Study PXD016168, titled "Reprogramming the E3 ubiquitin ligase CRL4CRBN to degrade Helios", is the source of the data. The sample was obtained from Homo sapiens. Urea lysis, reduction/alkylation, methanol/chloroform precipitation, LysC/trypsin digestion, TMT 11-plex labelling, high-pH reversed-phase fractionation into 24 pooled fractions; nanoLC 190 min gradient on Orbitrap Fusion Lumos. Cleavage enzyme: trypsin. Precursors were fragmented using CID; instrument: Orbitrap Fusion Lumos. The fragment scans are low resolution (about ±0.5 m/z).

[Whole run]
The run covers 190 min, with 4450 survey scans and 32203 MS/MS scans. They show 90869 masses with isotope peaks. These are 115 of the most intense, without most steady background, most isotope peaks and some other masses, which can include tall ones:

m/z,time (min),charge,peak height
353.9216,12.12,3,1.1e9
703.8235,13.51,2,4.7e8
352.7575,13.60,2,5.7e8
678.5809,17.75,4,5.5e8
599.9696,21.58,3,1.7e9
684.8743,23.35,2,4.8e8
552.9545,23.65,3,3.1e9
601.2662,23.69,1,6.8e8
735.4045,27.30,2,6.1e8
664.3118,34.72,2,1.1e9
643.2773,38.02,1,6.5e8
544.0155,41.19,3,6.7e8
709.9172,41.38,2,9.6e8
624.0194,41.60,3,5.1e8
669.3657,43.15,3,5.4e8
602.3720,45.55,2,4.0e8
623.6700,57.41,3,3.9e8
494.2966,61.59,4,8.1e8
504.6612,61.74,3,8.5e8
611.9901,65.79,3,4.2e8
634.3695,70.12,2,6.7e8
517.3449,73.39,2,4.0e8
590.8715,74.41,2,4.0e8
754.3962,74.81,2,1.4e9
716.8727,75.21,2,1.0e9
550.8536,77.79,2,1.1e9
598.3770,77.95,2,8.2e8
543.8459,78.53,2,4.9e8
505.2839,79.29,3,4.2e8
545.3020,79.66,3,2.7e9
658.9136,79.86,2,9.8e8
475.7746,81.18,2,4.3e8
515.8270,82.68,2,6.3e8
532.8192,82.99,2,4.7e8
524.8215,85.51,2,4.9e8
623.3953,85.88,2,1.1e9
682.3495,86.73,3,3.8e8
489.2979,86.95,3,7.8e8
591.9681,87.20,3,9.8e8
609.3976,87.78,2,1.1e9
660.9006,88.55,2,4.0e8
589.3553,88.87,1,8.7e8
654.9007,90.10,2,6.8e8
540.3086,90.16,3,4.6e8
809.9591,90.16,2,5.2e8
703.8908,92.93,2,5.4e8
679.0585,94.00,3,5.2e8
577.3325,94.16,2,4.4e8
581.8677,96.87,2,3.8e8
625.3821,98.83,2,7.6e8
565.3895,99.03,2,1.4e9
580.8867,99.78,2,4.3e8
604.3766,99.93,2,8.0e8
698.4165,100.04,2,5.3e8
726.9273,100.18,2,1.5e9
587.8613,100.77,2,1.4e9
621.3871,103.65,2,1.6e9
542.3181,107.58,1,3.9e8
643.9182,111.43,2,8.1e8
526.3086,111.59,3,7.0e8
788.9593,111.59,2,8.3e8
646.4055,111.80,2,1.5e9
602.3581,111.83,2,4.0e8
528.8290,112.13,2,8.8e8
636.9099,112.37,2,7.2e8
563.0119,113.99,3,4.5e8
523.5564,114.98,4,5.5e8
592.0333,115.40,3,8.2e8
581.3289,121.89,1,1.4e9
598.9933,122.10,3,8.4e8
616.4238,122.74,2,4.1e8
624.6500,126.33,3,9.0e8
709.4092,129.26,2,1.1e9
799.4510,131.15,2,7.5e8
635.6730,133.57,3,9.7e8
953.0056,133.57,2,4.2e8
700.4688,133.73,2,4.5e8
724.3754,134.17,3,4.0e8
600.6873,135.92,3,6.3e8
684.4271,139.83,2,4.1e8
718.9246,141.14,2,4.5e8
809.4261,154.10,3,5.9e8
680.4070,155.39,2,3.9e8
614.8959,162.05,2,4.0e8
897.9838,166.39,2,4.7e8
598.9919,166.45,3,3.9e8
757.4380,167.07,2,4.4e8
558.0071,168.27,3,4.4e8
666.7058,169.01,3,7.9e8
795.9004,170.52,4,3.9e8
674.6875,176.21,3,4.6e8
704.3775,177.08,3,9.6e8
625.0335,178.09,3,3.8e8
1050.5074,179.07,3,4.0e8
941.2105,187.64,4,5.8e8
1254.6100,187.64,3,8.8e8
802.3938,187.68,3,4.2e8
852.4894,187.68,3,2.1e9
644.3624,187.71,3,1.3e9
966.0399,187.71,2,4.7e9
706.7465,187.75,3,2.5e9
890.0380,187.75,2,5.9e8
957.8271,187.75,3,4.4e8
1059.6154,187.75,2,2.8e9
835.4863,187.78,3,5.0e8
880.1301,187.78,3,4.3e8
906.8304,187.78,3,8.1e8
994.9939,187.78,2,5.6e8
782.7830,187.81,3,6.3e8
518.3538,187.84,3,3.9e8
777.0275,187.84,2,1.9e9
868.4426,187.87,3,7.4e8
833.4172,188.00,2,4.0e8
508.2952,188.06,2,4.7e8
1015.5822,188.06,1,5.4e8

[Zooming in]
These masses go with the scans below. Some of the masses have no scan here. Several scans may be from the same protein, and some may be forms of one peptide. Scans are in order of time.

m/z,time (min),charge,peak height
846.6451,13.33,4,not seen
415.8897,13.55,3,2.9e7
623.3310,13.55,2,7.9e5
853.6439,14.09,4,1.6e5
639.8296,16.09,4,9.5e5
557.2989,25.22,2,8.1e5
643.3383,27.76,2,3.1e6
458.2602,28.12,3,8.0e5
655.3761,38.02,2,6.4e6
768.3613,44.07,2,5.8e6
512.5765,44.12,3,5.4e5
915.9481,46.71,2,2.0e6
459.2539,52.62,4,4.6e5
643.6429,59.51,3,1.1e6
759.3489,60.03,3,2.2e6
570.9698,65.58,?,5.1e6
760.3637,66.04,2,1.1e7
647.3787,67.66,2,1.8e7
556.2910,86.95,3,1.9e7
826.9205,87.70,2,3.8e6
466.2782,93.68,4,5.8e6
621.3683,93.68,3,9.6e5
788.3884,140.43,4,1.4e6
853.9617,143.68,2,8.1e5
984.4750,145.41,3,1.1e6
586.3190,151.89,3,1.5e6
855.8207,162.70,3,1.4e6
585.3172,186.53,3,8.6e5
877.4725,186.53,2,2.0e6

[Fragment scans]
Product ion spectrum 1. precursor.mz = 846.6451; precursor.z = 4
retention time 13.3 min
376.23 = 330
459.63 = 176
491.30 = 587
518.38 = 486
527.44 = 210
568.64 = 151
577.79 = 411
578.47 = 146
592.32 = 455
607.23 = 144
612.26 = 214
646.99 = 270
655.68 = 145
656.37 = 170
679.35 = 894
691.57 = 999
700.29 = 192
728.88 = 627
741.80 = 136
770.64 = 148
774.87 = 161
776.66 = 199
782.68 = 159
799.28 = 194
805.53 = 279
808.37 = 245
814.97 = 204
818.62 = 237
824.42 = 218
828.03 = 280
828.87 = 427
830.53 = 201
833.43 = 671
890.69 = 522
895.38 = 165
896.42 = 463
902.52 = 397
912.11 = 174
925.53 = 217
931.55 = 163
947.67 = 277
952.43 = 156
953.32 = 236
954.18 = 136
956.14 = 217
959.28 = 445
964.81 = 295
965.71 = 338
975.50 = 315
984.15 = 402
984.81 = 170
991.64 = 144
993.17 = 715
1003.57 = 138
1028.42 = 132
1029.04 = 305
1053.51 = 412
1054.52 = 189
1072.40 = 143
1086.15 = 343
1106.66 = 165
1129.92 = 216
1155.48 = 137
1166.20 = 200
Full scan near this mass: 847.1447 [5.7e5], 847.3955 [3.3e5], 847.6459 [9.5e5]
Proposed peptides:
1. [TMT6plex]-SSSTSSSTVTSSAGSEQQNQSSSGSESTDK[TMT6plex], probability 0.90
Fragment annotation: 679.35 -> y4 or b5, 993.17 -> y17++, 491.30 -> y2 or b3, 592.32 -> y3 or b4, 1053.51 -> b9, 1086.15 -> b20++, 376.23 -> y1, 964.81 -> b18++ or y16++, 828.03 -> b16-H2O++, 808.37 -> y5, 1166.20 -> y21++, 1054.52 -> b9 M+1, 895.38 -> y6, 952.43 -> y7, 1028.42 -> y18++

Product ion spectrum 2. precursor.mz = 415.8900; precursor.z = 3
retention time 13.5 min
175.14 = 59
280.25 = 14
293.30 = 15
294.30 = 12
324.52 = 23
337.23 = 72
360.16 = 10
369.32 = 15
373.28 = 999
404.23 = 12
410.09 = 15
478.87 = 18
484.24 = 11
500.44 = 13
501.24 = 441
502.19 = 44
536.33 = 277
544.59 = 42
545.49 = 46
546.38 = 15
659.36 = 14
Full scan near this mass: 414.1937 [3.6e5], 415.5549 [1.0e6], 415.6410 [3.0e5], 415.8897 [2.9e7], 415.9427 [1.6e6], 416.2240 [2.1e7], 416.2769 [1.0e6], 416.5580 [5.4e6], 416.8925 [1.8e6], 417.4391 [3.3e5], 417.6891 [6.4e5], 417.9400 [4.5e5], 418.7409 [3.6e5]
Proposed peptides:
1. [TMT6plex]-RPFDPNDR, probability 0.99
Fragment annotation: 373.28 -> b4++, 501.24 -> y4, 536.33 -> b7++, 175.14 -> y1, 502.19 -> y4 M+1

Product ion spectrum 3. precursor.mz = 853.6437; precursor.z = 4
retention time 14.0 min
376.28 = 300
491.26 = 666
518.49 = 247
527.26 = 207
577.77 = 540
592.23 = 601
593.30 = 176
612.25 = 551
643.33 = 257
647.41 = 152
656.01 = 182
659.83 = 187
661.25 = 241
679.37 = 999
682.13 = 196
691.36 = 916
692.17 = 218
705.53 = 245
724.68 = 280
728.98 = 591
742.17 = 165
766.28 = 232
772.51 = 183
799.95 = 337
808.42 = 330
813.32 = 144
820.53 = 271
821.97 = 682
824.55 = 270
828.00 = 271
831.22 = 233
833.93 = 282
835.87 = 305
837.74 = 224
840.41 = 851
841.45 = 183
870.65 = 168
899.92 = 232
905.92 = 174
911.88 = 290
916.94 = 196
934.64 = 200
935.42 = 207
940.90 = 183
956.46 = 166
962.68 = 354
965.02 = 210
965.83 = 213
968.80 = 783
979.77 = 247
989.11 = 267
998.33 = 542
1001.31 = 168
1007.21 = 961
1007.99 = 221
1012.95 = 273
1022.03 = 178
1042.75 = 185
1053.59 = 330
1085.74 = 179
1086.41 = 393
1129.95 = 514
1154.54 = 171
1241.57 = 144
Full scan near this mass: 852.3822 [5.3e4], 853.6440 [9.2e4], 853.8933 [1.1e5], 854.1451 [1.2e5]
Proposed peptides:
1. [TMT6plex]-SSSTSSSTVTSSAGSEQQNQS[Formyl]SSGSESTDK[TMT6plex], probability 0.25
2. [TMT6plex]-SSSTSSSTVTSSAGSEQQNQSSSGS[Formyl]ESTDK[TMT6plex], probability 0.20
3. [TMT6plex]-SSSTSSSTVTSSAGSEQQNQSS[Formyl]SGSESTDK[TMT6plex], probability 0.20
4. [TMT6plex]-SSSTSSSTVTSSAGSEQQNQSSS[Formyl]GSESTDK[TMT6plex], probability 0.20
Fragment annotation for the first candidate: 679.37 -> y4 or b5, 1007.21 -> y17++, 491.26 -> y2 or b3, 592.23 -> b4 or y3, 1129.95 -> y20++, 1086.41 -> y19++ or b20++, 1053.59 -> b9, 808.42 -> y5, 376.28 -> y1, 1012.95 -> b19-H2O++, 828.00 -> b16-H2O++, 766.28 -> b6, 965.02 -> b18++, 935.42 -> y7-NH3 or y15++, 1042.75 -> y18++, 772.51 -> b15++, 1022.03 -> b19++, 1154.54 -> b10, 1241.57 -> y10 or b11

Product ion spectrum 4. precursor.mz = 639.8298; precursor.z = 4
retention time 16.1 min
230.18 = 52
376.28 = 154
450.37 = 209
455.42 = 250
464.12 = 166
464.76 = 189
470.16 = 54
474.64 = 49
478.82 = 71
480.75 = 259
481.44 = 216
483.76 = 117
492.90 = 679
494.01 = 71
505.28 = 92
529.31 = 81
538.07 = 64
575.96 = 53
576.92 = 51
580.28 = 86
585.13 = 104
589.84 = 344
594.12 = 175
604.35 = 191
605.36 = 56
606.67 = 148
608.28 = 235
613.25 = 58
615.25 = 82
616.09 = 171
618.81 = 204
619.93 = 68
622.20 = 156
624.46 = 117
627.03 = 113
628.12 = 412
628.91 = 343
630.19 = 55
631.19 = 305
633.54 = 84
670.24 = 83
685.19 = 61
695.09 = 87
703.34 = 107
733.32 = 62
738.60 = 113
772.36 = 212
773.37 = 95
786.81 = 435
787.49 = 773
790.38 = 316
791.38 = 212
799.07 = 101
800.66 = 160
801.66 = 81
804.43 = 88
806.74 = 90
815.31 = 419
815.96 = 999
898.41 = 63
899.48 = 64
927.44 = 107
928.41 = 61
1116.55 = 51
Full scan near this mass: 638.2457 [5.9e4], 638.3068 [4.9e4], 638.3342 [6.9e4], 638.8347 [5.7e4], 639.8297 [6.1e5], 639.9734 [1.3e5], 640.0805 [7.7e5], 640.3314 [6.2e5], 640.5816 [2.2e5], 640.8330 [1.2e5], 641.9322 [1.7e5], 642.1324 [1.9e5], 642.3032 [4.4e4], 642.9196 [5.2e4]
Proposed peptides:
1. [TMT6plex]-EAVSSSHGPSDPTDRAEVEK[TMT6plex], probability 0.99
Fragment annotation: 492.90 -> b8++ or y11+++, 786.81 -> y12++, 815.31 -> y13++, 589.84 -> y14+++, 790.38 -> b6, 480.75 -> y6++, 772.36 -> b6-H2O, 618.81 -> y15+++, 604.35 -> y3, 376.28 -> y1, 738.60 -> y11++, 703.34 -> b5, 927.44 -> b7 or y15++, 585.13 -> b10++ or b15+++, 799.07 -> b14++, 773.37 -> b6-H2O M+1, 505.28 -> y2, 804.43 -> y5, 695.09 -> y10++, 633.54 -> b11-H2O++, 529.31 -> b3, 899.48 -> a7, 733.32 -> y4, 605.36 -> y3 M+1, 575.96 -> b10-H2O++

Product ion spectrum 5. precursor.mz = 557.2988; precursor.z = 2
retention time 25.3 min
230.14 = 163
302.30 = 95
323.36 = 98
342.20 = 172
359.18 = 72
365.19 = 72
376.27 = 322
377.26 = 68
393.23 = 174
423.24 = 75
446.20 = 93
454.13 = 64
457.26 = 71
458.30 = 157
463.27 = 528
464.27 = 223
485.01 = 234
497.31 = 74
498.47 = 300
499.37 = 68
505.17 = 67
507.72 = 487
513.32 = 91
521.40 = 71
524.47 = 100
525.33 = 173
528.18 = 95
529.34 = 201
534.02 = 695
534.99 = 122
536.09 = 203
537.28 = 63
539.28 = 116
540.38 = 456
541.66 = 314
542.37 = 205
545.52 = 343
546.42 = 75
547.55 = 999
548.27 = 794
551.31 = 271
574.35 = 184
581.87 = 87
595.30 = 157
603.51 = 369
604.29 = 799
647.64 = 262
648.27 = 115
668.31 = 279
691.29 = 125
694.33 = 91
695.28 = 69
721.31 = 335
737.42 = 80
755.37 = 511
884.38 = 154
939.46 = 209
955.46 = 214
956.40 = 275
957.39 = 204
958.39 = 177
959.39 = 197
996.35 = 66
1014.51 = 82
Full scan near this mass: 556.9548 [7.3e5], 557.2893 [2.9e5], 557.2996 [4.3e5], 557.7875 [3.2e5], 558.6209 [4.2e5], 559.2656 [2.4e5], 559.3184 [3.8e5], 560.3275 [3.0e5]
Proposed peptides:
1. [TMT6plex]-YFQSPSR, probability 0.95
Fragment annotation: 548.27 -> parent-H2O++, 755.37 -> b4, 540.38 -> b2, 721.31 -> y6, 668.31 -> b3, 939.46 -> b6, 574.35 -> y5, 393.23 -> b1, 342.20 -> y3-NH3, 446.20 -> y4, 737.42 -> b4-H2O, 365.19 -> a1, 359.18 -> y3

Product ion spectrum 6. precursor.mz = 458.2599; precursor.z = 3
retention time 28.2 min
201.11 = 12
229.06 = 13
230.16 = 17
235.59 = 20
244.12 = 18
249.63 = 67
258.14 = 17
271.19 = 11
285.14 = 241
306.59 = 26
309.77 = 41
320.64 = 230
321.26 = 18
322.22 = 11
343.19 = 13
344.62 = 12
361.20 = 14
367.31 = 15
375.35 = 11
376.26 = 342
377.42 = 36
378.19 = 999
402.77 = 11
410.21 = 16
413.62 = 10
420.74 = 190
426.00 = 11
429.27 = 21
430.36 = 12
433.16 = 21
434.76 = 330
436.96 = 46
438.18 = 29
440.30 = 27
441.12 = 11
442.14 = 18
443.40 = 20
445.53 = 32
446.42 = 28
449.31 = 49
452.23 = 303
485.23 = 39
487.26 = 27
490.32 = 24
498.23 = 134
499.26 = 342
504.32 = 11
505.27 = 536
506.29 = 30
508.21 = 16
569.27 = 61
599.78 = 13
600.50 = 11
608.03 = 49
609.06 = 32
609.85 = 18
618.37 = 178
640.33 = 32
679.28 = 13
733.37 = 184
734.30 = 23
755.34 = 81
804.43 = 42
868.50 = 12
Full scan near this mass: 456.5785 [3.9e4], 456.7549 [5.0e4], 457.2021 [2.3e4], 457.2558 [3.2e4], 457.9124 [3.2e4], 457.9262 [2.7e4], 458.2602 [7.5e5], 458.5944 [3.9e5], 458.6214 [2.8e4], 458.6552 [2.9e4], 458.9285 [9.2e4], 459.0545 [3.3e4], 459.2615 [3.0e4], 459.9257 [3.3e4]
Proposed peptides:
1. [TMT6plex]-MHAADLEK[TMT6plex], probability 0.99
Fragment annotation: 378.19 -> b5++, 505.27 -> y2, 376.26 -> y1, 499.26 -> b7++, 434.76 -> b6++, 452.23 -> parent-H2O+++, 285.14 -> b3++, 320.64 -> b4++, 733.37 -> y4, 618.37 -> y3, 498.23 -> b2, 755.34 -> b5, 249.63 -> b2++, 569.27 -> b3, 804.43 -> y5, 309.77 -> y3++, 377.42 -> y1 M+1, 640.33 -> b4, 506.29 -> y2 M+1, 487.26 -> y2-H2O, 490.32 -> b7-H2O++, 734.30 -> y4 M+1, 429.27 -> y6-H2O++

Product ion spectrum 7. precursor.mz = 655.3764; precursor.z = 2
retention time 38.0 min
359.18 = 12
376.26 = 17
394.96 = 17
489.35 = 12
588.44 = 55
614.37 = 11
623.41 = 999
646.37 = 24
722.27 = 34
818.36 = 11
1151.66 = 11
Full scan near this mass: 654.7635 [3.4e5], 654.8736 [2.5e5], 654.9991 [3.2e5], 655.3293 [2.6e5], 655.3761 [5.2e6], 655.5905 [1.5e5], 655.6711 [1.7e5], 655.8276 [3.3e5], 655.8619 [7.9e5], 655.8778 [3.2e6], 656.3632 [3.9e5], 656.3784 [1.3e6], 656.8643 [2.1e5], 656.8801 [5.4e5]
Proposed peptides:
1. [TMT6plex]-EM[Oxidation]TDVLK[TMT6plex], probability 0.75
2. [TMT6plex]-ESM[Oxidation]ELVK[TMT6plex], probability 0.15
Fragment annotation for the first candidate: 588.44 -> y3, 722.27 -> b4, 646.37 -> parent-H2O++, 376.26 -> y1, 489.35 -> y2

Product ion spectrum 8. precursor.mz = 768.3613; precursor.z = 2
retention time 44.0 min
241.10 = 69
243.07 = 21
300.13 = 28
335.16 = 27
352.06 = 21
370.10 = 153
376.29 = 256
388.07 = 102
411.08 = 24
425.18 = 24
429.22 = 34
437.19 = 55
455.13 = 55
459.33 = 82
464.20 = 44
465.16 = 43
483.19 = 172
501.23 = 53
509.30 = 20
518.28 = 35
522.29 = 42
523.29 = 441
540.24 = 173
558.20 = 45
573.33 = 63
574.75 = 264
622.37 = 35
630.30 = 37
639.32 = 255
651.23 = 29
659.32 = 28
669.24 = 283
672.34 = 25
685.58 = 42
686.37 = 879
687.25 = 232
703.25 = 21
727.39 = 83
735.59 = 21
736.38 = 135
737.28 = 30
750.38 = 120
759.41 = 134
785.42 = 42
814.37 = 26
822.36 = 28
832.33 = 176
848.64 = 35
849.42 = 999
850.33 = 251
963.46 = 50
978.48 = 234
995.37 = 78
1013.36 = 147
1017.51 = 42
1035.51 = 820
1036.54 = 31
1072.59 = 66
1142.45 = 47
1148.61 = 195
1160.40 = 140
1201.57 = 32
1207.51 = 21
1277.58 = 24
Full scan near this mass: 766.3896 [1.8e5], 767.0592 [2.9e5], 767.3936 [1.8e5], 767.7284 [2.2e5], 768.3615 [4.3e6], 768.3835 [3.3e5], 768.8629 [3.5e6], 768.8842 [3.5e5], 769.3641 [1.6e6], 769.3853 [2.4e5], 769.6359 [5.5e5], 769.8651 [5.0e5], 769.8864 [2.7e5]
Proposed peptides:
1. EEELGEYYM[Oxidation]K[TMT6plex], probability 0.99
Fragment annotation: 849.42 -> y4, 686.37 -> y3, 1035.51 -> y6, 523.29 -> y2, 669.24 -> b6-H2O, 574.75 -> y7++, 376.29 -> y1, 639.32 -> y8++, 978.48 -> y5, 1148.61 -> y7, 832.33 -> b7-H2O, 540.24 -> b5-H2O, 483.19 -> b4-H2O, 370.10 -> b3-H2O, 1013.36 -> b8, 1160.40 -> b9, 759.41 -> parent-H2O++, 388.07 -> b3, 995.37 -> b8-H2O, 241.10 -> b2-H2O, 501.23 -> b4, 1142.45 -> b9-H2O, 558.20 -> b5, 1017.51 -> y6-H2O, 518.28 -> y6++, 1036.54 -> y6 M+1, 659.32 -> a6, 822.36 -> a7, 1277.58 -> y8

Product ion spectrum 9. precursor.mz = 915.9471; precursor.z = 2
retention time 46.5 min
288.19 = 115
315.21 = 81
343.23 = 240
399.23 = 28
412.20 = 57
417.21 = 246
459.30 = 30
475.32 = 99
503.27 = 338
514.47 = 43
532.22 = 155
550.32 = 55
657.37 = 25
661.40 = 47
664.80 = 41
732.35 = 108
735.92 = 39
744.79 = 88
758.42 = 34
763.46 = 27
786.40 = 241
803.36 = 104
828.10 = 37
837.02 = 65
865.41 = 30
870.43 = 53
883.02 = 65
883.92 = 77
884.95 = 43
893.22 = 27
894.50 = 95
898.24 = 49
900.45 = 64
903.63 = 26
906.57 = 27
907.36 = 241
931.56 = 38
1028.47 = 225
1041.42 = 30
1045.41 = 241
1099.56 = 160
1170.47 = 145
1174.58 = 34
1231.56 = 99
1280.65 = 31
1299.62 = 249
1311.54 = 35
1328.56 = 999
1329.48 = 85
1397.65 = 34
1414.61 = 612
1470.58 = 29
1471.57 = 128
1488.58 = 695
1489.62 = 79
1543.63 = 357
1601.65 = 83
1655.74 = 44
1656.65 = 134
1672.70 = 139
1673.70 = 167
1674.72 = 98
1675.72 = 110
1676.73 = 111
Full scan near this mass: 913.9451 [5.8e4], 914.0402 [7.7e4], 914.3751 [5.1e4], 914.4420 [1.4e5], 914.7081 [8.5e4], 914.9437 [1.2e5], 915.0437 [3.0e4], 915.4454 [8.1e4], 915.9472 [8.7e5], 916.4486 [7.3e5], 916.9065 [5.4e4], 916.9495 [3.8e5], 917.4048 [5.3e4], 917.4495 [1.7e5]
Proposed peptides:
1. [TMT6plex]-IC[Carbamidomethyl]PGENQAAEDELR, probability 0.99
Fragment annotation: 1328.56 -> y12, 1488.58 -> y13, 1414.61 -> b11, 1543.63 -> b12, 503.27 -> b2, 1299.62 -> b10, 417.21 -> y3, 1045.41 -> y9, 786.40 -> b5, 343.23 -> b1, 1028.47 -> b7, 1099.56 -> b8, 532.22 -> y4, 1170.47 -> b9, 1656.65 -> b13, 1471.57 -> y13-NH3, 288.19 -> y2, 732.35 -> y6, 803.36 -> y7, 1231.56 -> y11, 475.32 -> a2, 744.79 -> y13++, 1329.48 -> y12 M+1, 315.21 -> a1, 1489.62 -> y13 M+1, 900.45 -> b6, 661.40 -> y5, 664.80 -> y12++, 735.92 -> y13-H2O++, 931.56 -> y8, 1311.54 -> y12-NH3, 758.42 -> a5, 1397.65 -> b11-NH3, 1174.58 -> y10, 1470.58 -> y13-H2O, 399.23 -> y3-H2O, 657.37 -> b4

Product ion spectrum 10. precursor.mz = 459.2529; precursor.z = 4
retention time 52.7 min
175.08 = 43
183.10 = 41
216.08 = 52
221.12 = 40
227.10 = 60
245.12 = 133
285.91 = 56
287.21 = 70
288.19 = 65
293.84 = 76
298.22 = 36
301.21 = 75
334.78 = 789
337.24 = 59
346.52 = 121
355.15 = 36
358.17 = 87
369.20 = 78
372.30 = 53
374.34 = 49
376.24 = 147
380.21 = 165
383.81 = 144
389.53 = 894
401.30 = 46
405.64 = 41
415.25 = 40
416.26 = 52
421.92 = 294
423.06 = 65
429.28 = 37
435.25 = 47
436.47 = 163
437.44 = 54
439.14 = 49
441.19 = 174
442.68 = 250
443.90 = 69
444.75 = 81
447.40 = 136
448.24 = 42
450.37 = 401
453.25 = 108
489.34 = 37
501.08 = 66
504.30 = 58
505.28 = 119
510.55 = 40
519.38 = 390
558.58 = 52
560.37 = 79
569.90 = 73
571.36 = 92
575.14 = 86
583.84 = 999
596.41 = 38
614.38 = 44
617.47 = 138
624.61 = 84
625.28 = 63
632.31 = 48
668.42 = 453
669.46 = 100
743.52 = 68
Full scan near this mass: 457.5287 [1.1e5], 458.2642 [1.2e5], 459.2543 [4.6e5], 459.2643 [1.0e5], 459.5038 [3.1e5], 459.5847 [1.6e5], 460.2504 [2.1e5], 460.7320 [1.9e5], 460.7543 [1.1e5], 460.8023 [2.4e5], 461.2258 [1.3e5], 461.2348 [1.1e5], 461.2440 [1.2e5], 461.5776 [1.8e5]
Proposed peptides:
1. [TMT6plex]-FSHNGQHEPLGLLR, probability 0.99
Fragment annotation: 583.84 -> b8++, 389.53 -> b8+++, 334.78 -> y6++, 668.42 -> y6, 519.38 -> b7++, 441.19 -> y4-NH3, 617.47 -> y11++, 669.46 -> y6 M+1, 571.36 -> y5, 358.17 -> b4++, 560.37 -> y10++, 401.30 -> y3, 175.08 -> y1

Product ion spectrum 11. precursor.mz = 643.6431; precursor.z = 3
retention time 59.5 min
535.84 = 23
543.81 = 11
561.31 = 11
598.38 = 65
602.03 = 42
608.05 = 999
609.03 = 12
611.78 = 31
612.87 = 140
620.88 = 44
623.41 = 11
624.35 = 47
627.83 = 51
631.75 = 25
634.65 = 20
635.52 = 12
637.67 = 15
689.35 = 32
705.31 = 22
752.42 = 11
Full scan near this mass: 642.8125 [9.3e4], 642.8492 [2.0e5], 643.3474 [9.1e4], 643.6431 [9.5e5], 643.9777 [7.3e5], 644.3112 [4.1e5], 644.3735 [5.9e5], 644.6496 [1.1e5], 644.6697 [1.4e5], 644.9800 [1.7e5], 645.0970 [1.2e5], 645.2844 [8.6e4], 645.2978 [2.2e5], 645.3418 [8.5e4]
Proposed peptides: unknown

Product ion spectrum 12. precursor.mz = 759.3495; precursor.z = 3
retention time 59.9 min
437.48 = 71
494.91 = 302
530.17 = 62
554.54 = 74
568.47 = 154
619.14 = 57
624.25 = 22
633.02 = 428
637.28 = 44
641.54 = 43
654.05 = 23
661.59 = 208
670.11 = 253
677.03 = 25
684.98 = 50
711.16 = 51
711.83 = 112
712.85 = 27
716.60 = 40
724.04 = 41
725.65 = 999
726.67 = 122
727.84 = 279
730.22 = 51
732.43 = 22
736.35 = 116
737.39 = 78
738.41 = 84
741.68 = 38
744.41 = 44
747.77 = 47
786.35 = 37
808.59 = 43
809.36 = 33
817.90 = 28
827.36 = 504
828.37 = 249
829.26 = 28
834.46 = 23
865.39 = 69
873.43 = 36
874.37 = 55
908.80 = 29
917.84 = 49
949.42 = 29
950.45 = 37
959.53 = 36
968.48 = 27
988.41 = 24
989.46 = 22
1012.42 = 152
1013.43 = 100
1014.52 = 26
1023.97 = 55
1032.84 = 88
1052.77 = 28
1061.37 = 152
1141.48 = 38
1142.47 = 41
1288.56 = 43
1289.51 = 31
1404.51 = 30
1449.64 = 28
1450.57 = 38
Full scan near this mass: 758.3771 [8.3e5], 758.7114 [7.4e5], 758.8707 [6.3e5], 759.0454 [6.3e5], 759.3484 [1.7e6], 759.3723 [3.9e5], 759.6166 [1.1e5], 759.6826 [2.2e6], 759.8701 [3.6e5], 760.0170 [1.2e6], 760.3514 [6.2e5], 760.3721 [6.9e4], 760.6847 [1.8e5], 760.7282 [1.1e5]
Proposed peptides:
1. [TMT6plex]-DEYVHDFEGQPSLSTEGH, probability 0.99
Fragment annotation: 725.65 -> b10++, 827.36 -> y8, 633.02 -> b8++, 494.91 -> b6++, 828.37 -> y8 M+1, 661.59 -> b9++, 568.47 -> b7++, 1061.37 -> b17++, 1012.42 -> y10, 736.35 -> b4, 1013.43 -> y10 M+1, 1032.84 -> b16++, 530.17 -> y5, 730.22 -> y7, 637.28 -> b3, 1288.56 -> y12, 1141.48 -> y11, 873.43 -> b5, 1289.51 -> y12 M+1, 1449.64 -> b10, 988.41 -> b6

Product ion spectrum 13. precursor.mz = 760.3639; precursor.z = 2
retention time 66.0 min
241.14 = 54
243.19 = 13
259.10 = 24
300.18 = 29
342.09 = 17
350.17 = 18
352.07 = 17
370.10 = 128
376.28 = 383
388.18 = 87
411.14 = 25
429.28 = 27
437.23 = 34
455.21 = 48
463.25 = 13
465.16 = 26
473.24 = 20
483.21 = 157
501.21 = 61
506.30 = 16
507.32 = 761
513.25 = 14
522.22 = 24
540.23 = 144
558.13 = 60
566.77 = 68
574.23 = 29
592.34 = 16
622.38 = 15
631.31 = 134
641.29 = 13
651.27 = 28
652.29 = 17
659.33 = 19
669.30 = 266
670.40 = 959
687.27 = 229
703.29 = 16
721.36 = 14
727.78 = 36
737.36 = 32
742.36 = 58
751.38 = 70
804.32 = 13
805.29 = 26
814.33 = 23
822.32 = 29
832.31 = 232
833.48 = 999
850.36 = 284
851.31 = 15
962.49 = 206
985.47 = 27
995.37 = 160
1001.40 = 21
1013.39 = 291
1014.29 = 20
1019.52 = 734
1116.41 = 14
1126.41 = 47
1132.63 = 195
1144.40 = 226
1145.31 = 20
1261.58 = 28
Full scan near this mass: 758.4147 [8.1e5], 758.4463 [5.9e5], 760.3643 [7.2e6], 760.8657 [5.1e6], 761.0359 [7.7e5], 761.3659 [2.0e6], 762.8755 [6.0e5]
Relative to scan 8, this peptide measures about 15.99 Da lighter. The peaks in common include scan 8's b3, b4, b8 and y1. Moved by the same mass: that scan's b9 to 1144.40, y2 to 507.32, y3 to 670.40, y4 to 833.48, y5 to 962.49.
Proposed peptides:
1. EEELGEYYMK[TMT6plex], probability 0.99
Fragment annotation: 833.48 -> y4, 670.40 -> y3, 507.32 -> y2, 1019.52 -> y6, 376.28 -> y1, 1013.39 -> b8, 850.36 -> b7, 669.30 -> b6-H2O, 832.31 -> b7-H2O, 687.27 -> b6, 1144.40 -> b9, 962.49 -> y5, 1132.63 -> y7, 995.37 -> b8-H2O, 483.21 -> b4-H2O, 540.23 -> b5-H2O, 631.31 -> y8++, 370.10 -> b3-H2O, 388.18 -> b3, 751.38 -> parent-H2O++, 566.77 -> y7++, 501.21 -> b4, 241.14 -> b2-H2O, 1126.41 -> b9-H2O, 822.32 -> a7, 1261.58 -> y8, 985.47 -> a8, 259.10 -> b2, 1014.29 -> b8 M+1, 1145.31 -> b9 M+1, 851.31 -> b7 M+1

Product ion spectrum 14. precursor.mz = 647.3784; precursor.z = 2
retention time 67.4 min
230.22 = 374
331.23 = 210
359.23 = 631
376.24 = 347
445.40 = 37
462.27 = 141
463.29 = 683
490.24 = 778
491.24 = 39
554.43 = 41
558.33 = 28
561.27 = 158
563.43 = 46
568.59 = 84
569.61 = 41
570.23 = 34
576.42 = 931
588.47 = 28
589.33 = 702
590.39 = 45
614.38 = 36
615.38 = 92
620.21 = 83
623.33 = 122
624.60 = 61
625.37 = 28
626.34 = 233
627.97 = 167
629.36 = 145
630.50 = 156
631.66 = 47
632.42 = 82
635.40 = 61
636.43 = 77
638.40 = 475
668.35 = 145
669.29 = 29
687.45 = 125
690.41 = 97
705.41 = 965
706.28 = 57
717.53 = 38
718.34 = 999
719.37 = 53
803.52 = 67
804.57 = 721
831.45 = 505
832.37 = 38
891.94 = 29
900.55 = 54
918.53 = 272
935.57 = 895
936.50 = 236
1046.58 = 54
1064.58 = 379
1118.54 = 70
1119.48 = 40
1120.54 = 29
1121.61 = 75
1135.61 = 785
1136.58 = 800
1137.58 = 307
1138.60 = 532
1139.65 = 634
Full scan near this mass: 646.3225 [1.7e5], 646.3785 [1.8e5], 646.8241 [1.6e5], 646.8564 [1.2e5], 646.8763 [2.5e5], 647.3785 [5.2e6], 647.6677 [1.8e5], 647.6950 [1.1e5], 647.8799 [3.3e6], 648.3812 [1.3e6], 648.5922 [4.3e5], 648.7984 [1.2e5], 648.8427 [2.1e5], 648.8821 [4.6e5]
Proposed peptides:
1. [TMT6plex]-EMVELSK[TMT6plex], probability 0.99
Fragment annotation: 718.34 -> b4, 705.41 -> y4, 576.42 -> y3, 935.57 -> y6, 490.24 -> b2, 804.57 -> y5, 589.33 -> b3, 463.29 -> y2, 359.23 -> b1, 831.45 -> b5, 638.40 -> parent-H2O++, 376.24 -> y1, 918.53 -> b6, 936.50 -> y6 M+1, 331.23 -> a1, 561.27 -> a3, 462.27 -> a2, 687.45 -> y4-H2O, 690.41 -> a4, 803.52 -> a5, 706.28 -> y4 M+1, 900.55 -> b6-H2O, 719.37 -> b4 M+1, 590.39 -> b3 M+1, 491.24 -> b2 M+1, 832.37 -> b5 M+1, 445.40 -> y2-H2O, 558.33 -> y3-H2O

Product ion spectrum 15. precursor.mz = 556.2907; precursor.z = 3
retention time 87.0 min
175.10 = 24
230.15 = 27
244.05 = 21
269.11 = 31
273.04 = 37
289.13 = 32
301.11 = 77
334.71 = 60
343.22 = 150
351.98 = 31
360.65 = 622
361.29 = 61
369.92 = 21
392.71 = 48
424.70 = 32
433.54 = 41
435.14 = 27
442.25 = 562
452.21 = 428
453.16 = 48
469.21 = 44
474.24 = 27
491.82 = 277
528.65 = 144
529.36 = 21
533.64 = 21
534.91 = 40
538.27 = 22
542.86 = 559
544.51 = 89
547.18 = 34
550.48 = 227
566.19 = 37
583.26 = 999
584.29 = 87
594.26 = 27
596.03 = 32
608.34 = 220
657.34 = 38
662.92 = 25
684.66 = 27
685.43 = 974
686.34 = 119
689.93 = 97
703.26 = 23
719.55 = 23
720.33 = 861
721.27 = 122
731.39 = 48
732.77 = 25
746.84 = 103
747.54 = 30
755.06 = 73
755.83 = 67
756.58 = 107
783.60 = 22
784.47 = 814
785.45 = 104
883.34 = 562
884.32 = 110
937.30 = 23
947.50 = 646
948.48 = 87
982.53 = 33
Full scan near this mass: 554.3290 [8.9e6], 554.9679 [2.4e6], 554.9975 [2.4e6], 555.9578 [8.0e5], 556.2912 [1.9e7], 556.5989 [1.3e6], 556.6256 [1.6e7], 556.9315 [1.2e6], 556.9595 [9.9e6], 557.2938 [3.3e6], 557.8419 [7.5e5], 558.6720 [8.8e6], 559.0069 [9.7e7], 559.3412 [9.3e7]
Proposed peptides:
1. [TMT6plex]-LVNEVYHMYNR, probability 0.99
Fragment annotation: 583.26 -> y4, 685.43 -> b4, 720.33 -> y5, 784.47 -> b5, 947.50 -> b6, 360.65 -> y5++, 442.25 -> y6++ or b2, 883.34 -> y6, 542.86 -> b7++, 452.21 -> y3, 491.82 -> y7++, 550.48 -> parent-H2O+++, 608.34 -> b8++, 343.22 -> b1, 721.27 -> y5 M+1, 686.34 -> b4 M+1, 884.32 -> y6 M+1, 785.45 -> b5 M+1, 746.84 -> b10++, 689.93 -> b9++, 584.29 -> y4 M+1, 948.48 -> b6 M+1, 453.16 -> y3 M+1, 392.71 -> b5++, 566.19 -> y4-NH3, 982.53 -> y7, 289.13 -> y2, 474.24 -> b6++, 435.14 -> y3-NH3, 662.92 -> y10++, 175.10 -> y1, 703.26 -> y5-NH3

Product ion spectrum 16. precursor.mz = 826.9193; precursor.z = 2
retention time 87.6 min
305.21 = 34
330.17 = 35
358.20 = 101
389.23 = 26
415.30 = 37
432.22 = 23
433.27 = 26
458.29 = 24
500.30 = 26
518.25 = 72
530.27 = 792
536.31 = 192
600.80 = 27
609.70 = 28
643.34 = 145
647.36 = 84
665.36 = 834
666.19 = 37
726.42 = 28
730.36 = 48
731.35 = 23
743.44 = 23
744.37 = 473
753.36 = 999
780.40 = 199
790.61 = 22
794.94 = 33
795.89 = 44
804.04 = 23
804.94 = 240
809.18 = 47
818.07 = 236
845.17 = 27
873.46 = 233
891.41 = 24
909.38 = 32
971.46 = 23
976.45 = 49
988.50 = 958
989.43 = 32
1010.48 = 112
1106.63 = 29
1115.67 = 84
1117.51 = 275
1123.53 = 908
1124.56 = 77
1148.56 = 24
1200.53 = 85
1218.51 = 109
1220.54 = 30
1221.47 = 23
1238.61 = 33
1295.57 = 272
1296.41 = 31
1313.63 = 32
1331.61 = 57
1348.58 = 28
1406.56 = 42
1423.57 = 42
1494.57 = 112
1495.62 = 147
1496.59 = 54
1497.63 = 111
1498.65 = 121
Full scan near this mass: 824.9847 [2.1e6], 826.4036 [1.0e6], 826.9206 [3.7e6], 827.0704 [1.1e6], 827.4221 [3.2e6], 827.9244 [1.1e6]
Proposed peptides:
1. [TMT6plex]-QGDITEDETIRF, probability 0.99
Fragment annotation: 988.50 -> b7, 1123.53 -> y9, 665.36 -> y5, 530.27 -> b3, 744.37 -> b5, 1117.51 -> b8, 1295.57 -> y11, 818.07 -> parent-H2O++, 873.46 -> b6, 780.40 -> y6, 536.31 -> y4, 643.34 -> b4, 1010.48 -> y8, 1218.51 -> b9, 358.20 -> b1, 1200.53 -> b9-H2O, 647.36 -> y5-H2O, 1124.56 -> y9 M+1, 518.25 -> y4-H2O, 1331.61 -> b10, 415.30 -> b2, 666.19 -> y5 M+1, 330.17 -> a1, 305.21 -> y2-NH3, 1238.61 -> y10, 989.43 -> b7 M+1, 1313.63 -> b10-H2O, 909.38 -> y7, 1296.41 -> y11 M+1, 1220.54 -> y10-H2O, 726.42 -> b5-H2O, 891.41 -> y7-H2O, 971.46 -> b7-NH3

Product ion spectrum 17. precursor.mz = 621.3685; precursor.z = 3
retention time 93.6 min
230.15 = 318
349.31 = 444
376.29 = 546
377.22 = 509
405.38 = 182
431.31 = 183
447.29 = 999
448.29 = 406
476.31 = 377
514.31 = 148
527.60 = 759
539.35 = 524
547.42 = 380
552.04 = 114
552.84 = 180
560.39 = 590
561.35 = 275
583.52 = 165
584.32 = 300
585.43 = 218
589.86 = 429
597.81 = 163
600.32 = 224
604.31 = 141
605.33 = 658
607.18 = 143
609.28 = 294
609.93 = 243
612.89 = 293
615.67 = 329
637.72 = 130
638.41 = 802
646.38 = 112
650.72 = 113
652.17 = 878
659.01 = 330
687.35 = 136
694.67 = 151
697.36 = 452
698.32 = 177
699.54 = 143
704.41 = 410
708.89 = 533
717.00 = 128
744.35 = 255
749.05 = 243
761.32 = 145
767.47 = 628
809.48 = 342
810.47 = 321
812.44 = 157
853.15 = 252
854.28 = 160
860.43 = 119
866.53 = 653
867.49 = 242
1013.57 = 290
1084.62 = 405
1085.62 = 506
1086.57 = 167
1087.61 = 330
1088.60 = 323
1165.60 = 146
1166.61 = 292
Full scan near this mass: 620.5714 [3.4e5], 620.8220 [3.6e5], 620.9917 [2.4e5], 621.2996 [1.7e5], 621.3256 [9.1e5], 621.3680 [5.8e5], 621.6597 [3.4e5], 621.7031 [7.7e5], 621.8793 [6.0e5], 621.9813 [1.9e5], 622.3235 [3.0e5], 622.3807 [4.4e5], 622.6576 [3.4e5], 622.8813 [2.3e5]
Proposed peptides:
1. [TMT6plex]-HLLTDLQDHLAK[TMT6plex], probability 0.99
Fragment annotation: 447.29 -> y2, 652.17 -> b9++, 527.60 -> y7++, 560.39 -> y3, 376.29 -> y1, 708.89 -> b10++, 697.36 -> y4, 349.31 -> y4++, 448.29 -> y2 M+1, 809.48 -> b5, 615.67 -> parent-H2O+++, 561.35 -> y3 M+1, 744.35 -> b11++, 405.38 -> b5++, 698.32 -> y4 M+1, 583.52 -> b8++, 812.44 -> y5, 1165.60 -> b8

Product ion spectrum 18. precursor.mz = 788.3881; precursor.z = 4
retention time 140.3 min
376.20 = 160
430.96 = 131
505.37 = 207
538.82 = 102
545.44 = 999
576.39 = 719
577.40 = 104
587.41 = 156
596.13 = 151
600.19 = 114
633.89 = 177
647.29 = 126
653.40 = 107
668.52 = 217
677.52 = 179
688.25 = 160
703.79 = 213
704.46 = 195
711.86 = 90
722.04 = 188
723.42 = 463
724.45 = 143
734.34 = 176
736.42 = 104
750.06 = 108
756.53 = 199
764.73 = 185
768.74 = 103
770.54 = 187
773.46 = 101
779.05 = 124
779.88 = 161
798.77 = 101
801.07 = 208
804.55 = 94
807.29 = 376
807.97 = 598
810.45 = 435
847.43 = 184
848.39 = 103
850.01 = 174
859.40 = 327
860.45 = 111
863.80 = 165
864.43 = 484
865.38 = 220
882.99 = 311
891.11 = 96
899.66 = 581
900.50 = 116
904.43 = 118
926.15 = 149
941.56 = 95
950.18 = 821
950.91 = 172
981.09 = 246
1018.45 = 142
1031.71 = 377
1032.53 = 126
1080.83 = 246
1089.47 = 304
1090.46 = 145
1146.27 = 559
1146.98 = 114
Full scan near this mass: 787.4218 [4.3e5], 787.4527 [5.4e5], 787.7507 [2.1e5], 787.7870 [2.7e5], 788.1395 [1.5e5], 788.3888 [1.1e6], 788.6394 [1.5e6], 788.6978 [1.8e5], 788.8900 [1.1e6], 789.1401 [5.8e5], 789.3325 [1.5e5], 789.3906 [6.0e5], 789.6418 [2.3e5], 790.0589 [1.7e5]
Proposed peptides:
1. [TMT6plex]-AC[Carbamidomethyl]WSLGNAYTALGNHDQAMHFAEK[TMT6plex], probability 0.99
Fragment annotation: 950.18 -> y15++, 576.39 -> y3, 899.66 -> y14++, 1146.27 -> b19++, 864.43 -> y13++, 723.42 -> y4, 810.45 -> b20+++, 1031.71 -> y16++, 807.29 -> y12++, 859.40 -> b21+++, 882.99 -> b22+++, 1089.47 -> b8, 1080.83 -> b18++, 981.09 -> b16++, 505.37 -> y2, 722.04 -> y10++, 847.43 -> b5, 734.34 -> b4, 376.20 -> y1, 1090.46 -> b8 M+1, 724.45 -> y4 M+1, 1018.45 -> b7, 430.96 -> y5++, 647.29 -> b3, 779.05 -> y11++, 904.43 -> b6, 577.40 -> y3 M+1, 848.39 -> b5 M+1

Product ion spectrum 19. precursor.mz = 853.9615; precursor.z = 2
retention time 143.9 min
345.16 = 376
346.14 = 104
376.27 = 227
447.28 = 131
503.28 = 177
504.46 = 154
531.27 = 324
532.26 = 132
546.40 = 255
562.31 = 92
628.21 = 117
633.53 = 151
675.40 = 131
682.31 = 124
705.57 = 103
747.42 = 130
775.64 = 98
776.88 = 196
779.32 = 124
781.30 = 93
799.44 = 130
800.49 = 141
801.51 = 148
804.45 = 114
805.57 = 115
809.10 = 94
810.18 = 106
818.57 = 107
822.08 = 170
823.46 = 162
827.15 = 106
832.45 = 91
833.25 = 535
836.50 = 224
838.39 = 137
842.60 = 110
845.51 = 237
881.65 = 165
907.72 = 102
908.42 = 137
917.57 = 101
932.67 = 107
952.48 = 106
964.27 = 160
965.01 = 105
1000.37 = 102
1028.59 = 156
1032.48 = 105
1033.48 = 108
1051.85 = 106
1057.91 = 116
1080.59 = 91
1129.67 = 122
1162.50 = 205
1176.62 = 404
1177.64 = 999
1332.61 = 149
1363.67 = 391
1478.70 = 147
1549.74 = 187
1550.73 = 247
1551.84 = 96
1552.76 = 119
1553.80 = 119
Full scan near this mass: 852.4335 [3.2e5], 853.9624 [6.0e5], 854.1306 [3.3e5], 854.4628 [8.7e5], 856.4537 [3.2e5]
Proposed peptides:
1. [TMT6plex]-DWPGAFEEGLK[TMT6plex], probability 0.99
Fragment annotation: 1176.62 -> y9, 345.16 -> b1, 531.27 -> b2, 546.40 -> y3, 376.27 -> y1, 503.28 -> a2, 532.26 -> b2 M+1, 675.40 -> y4, 628.21 -> b3, 804.45 -> y5, 1032.48 -> b7

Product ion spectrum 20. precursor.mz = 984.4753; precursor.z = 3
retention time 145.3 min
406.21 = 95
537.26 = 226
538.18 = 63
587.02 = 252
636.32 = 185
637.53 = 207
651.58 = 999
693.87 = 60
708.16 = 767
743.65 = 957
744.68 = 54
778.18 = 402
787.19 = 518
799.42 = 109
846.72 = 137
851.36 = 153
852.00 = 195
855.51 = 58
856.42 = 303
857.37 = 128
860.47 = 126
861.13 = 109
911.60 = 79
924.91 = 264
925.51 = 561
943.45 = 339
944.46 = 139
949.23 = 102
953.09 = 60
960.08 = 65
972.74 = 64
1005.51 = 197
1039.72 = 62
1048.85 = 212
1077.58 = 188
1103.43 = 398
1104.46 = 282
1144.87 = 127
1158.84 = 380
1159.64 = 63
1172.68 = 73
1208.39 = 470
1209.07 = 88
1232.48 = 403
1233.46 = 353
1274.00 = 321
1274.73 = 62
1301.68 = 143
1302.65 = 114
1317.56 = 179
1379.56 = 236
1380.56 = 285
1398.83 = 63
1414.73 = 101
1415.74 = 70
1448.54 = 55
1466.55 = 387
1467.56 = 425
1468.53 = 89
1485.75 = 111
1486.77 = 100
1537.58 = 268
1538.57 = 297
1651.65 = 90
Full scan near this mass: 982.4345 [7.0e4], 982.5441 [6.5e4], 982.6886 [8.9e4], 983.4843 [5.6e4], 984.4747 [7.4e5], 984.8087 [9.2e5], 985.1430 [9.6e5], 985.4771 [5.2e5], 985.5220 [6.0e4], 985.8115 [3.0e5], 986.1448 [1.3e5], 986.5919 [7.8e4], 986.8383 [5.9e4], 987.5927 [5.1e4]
Proposed peptides:
1. [TMT6plex]-RGEIGLTSEEIASFEC[Carbamidomethyl]SGYVMSGSR, probability 0.99
Fragment annotation: 651.58 -> b10++, 743.65 -> b12++, 708.16 -> b11++, 787.19 -> b13++, 1208.39 -> b20++, 1467.56 -> y13 M+1, 1232.48 -> y11, 1103.43 -> y10, 1466.55 -> y13, 1158.84 -> b19++, 1233.46 -> y11 M+1, 943.45 -> y9, 1274.00 -> b21++, 856.42 -> y8, 1538.57 -> y14 M+1, 1104.46 -> y10 M+1, 1537.58 -> y14, 924.91 -> b15++, 587.02 -> b9++, 1379.56 -> y12, 537.26 -> y5, 1048.85 -> y19++ or b17++, 636.32 -> y6, 1317.56 -> b22++, 851.36 -> b14-H2O++, 1301.68 -> b10, 944.46 -> y9 M+1, 857.37 -> y8 M+1, 860.47 -> b14++, 1302.65 -> b10 M+1, 1485.75 -> b12, 799.42 -> y7, 1414.73 -> b11, 1486.77 -> b12 M+1, 406.21 -> y4, 1172.68 -> b9, 1415.74 -> b11 M+1, 538.18 -> y5 M+1, 1274.73 -> y24-H2O++, 855.51 -> b6, 1448.54 -> y13-H2O

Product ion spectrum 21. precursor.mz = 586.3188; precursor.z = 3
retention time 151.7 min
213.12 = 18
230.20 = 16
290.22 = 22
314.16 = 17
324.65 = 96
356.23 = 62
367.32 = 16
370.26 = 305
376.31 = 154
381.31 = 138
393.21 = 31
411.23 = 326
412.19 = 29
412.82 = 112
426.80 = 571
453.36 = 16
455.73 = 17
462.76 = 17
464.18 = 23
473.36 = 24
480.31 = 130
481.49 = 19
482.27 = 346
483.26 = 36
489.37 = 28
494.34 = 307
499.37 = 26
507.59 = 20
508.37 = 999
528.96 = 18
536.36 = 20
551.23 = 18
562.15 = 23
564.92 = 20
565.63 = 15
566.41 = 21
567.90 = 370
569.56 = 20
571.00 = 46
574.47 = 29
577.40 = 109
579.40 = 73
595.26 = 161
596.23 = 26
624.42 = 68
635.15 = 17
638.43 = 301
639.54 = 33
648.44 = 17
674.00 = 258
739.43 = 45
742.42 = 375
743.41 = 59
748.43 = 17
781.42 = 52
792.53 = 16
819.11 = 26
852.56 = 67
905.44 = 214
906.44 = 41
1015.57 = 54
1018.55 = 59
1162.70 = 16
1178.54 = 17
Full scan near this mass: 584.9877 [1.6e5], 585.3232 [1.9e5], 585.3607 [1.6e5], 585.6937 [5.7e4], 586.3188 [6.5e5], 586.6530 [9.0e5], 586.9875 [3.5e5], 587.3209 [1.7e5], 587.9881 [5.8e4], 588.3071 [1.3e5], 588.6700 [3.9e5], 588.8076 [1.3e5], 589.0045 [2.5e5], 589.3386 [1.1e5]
Proposed peptides:
1. [TMT6plex]-IHVC[Carbamidomethyl]LYFIAPTGH, probability 0.99
Fragment annotation: 508.37 -> b6++, 426.80 -> b5++, 742.42 -> y7, 482.27 -> y5, 411.23 -> y4, 370.26 -> b4++, 638.43 -> b8++, 674.00 -> b9++, 905.44 -> y8, 595.26 -> y6, 480.31 -> b2, 577.40 -> y6-H2O, 579.40 -> b3, 852.56 -> b5, 743.41 -> y7 M+1, 1018.55 -> y9, 1015.57 -> b6, 739.43 -> b4, 906.44 -> y8 M+1, 483.26 -> y5 M+1, 393.21 -> y4-H2O, 412.19 -> y4 M+1, 596.23 -> y6 M+1, 499.37 -> b6-H2O++, 464.18 -> y5-H2O, 290.22 -> b3++, 481.49 -> b2 M+1, 213.12 -> y2, 314.16 -> y3, 1178.54 -> y10

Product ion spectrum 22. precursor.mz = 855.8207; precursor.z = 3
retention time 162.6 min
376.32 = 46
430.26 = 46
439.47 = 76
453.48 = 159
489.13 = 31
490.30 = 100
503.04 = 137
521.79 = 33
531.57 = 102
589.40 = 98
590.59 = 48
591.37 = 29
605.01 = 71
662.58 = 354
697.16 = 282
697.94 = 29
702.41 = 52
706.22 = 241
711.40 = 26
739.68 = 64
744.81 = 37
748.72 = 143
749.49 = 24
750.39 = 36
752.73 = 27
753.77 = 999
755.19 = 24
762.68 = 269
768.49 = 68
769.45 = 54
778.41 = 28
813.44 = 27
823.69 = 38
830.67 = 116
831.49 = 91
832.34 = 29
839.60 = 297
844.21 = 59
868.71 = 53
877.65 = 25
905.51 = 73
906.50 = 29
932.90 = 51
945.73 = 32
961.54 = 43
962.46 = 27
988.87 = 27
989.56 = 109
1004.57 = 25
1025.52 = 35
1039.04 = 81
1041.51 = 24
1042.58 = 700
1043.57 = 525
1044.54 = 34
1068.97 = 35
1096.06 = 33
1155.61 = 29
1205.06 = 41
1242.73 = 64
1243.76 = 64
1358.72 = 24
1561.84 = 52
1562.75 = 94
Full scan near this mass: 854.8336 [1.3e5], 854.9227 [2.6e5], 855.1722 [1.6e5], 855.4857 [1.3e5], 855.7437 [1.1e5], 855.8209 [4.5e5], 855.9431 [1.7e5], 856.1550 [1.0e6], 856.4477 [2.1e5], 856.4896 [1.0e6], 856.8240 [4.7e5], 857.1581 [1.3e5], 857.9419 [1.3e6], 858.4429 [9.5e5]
Proposed peptides:
1. [TMT6plex]-TVPLAGHVGFDSLPDQLVNK[TMT6plex], probability 0.99
Fragment annotation: 753.77 -> b13-H2O++, 1042.58 -> y7, 1043.57 -> y7 M+1, 662.58 -> b11++, 697.16 -> b12-H2O++, 762.68 -> b13++, 706.22 -> b12++, 453.48 -> b7++, 503.04 -> b8++, 830.67 -> y5, 531.57 -> b9++, 490.30 -> y2, 589.40 -> y3, 1039.04 -> b18++, 905.51 -> b7, 605.01 -> b10++, 768.49 -> b6, 1242.73 -> y9, 868.71 -> b15++, 1561.84 -> y12, 702.41 -> y4, 590.59 -> y3 M+1, 376.32 -> y1, 430.26 -> b2, 750.39 -> b6-H2O, 521.79 -> y7++, 906.50 -> b7 M+1, 1155.61 -> y8, 711.40 -> b5, 1004.57 -> b8

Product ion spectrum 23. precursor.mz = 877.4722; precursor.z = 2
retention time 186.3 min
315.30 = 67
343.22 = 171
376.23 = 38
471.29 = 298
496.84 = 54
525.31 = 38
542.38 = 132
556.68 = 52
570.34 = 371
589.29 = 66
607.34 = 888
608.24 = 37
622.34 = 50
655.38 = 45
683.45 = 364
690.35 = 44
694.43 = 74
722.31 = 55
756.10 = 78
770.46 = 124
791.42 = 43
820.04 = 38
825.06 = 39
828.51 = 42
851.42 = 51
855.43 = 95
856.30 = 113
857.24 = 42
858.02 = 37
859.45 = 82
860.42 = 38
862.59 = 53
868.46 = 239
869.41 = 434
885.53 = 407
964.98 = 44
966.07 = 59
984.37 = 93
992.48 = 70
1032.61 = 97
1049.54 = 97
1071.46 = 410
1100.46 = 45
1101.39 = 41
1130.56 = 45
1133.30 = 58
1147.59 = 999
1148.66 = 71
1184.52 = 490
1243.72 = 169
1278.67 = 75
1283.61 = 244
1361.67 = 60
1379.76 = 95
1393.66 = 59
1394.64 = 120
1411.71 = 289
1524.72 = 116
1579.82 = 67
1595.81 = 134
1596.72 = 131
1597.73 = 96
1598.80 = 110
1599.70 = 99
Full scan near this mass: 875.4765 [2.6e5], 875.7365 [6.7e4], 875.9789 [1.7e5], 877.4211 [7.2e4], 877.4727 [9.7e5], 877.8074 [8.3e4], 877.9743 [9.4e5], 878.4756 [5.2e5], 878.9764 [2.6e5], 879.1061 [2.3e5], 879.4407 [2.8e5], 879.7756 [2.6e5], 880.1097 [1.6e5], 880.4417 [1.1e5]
Proposed peptides:
1. [TMT6plex]-LQVISDFDMTLSR, probability 0.99
Fragment annotation: 1147.59 -> b8, 607.34 -> y5, 1184.52 -> y10, 869.41 -> y7, 1071.46 -> y9, 885.53 -> b6, 570.34 -> b3, 683.45 -> b4, 471.29 -> b2, 1411.71 -> y12, 1283.61 -> y11, 343.22 -> b1, 542.38 -> a3, 770.46 -> b5, 1394.64 -> y12-NH3, 1032.61 -> b7, 1379.76 -> b10, 984.37 -> y8, 1278.67 -> b9, 1148.66 -> b8 M+1, 1579.82 -> b12, 315.30 -> a1, 589.29 -> y5-H2O, 1361.67 -> b10-H2O, 1393.66 -> y12-H2O, 722.31 -> y6, 851.42 -> y7-H2O, 1130.56 -> b8-NH3, 655.38 -> a4, 608.24 -> y5 M+1

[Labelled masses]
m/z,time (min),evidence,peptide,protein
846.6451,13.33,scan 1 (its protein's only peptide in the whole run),[TMT6plex]-SSSTSSSTVTSSAGSEQQNQSSSGSESTDK[TMT6plex],RYBP (rests on one peptide)
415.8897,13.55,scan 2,[TMT6plex]-RPFDPNDR,SRSF7
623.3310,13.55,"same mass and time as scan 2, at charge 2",[TMT6plex]-RPFDPNDR,SRSF7
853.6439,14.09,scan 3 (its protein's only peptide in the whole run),[TMT6plex]-SSSTSSSTVTSSAGSEQQNQS[Formyl]SSGSESTDK[TMT6plex] (site uncertain),RYBP (rests on one peptide)
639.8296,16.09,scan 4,[TMT6plex]-EAVSSSHGPSDPTDRAEVEK[TMT6plex],PMS2
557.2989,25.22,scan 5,[TMT6plex]-YFQSPSR,SRSF7
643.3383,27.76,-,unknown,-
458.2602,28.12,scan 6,[TMT6plex]-MHAADLEK[TMT6plex],PMS2 (or a close relative)
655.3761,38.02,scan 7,[TMT6plex]-EM[Oxidation]TDVLK[TMT6plex] (uncertain),"SUPT5H, if the peptide is right"
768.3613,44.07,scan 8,EEELGEYYM[Oxidation]K[TMT6plex],SUPT5H
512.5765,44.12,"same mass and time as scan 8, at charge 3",EEELGEYYM[Oxidation]K[TMT6plex],SUPT5H
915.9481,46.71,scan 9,[TMT6plex]-IC[Carbamidomethyl]PGENQAAEDELR,PMS2
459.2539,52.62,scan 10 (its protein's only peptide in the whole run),[TMT6plex]-FSHNGQHEPLGLLR,BSPRY (rests on one peptide)
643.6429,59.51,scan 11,unknown,-
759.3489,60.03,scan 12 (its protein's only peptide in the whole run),[TMT6plex]-DEYVHDFEGQPSLSTEGH,SMAD4 (rests on one peptide)
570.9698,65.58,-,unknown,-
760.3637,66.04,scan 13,EEELGEYYMK[TMT6plex],SUPT5H
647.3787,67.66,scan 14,[TMT6plex]-EMVELSK[TMT6plex],VPS36
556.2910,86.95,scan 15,[TMT6plex]-LVNEVYHMYNR,PMS2
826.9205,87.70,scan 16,[TMT6plex]-QGDITEDETIRF,VPS36
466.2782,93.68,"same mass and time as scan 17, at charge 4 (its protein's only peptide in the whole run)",[TMT6plex]-HLLTDLQDHLAK[TMT6plex],RINL (rests on one peptide)
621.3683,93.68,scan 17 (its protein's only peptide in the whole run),[TMT6plex]-HLLTDLQDHLAK[TMT6plex],RINL (rests on one peptide)
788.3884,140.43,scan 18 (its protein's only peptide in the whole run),[TMT6plex]-AC[Carbamidomethyl]WSLGNAYTALGNHDQAMHFAEK[TMT6plex],GPSM2 (rests on one peptide)
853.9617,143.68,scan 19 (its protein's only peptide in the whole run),[TMT6plex]-DWPGAFEEGLK[TMT6plex],PEX5L (rests on one peptide)
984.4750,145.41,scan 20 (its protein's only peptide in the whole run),[TMT6plex]-RGEIGLTSEEIASFEC[Carbamidomethyl]SGYVMSGSR,NKAP (rests on one peptide)
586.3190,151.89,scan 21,[TMT6plex]-IHVC[Carbamidomethyl]LYFIAPTGH,SEPTIN6
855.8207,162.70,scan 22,[TMT6plex]-TVPLAGHVGFDSLPDQLVNK[TMT6plex],SEPTIN6
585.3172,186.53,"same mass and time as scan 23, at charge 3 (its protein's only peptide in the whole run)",[TMT6plex]-LQVISDFDMTLSR,NT5C3B (rests on one peptide)
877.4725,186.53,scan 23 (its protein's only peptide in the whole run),[TMT6plex]-LQVISDFDMTLSR,NT5C3B (rests on one peptide)

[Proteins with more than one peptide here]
- Scans 2 and 5: 2 peptides of Serine/arginine-rich splicing factor 7 (SRSF7, Q16629). These scans cover residues 98-105 and 189-195 of its 238 residues.
- Scans 4, 6, 9 and 15: 4 peptides of Mismatch repair endonuclease PMS2 (PMS2, P54278). These scans cover residues 305-315, 387-394, 473-492 and 652-665 of its 862 residues. 1 of the peptides could also come from a close relative.
- Scans 14 and 16: 2 peptides of Vacuolar protein-sorting-associated protein 36 (VPS36, Q86VN1). These scans cover residues 190-196 and 206-217 of its 386 residues.
- Scans 21 and 22: 2 peptides of Septin-6 (SEPTIN6, Q14141). These scans cover residues 16-35 and 148-160 of its 434 residues.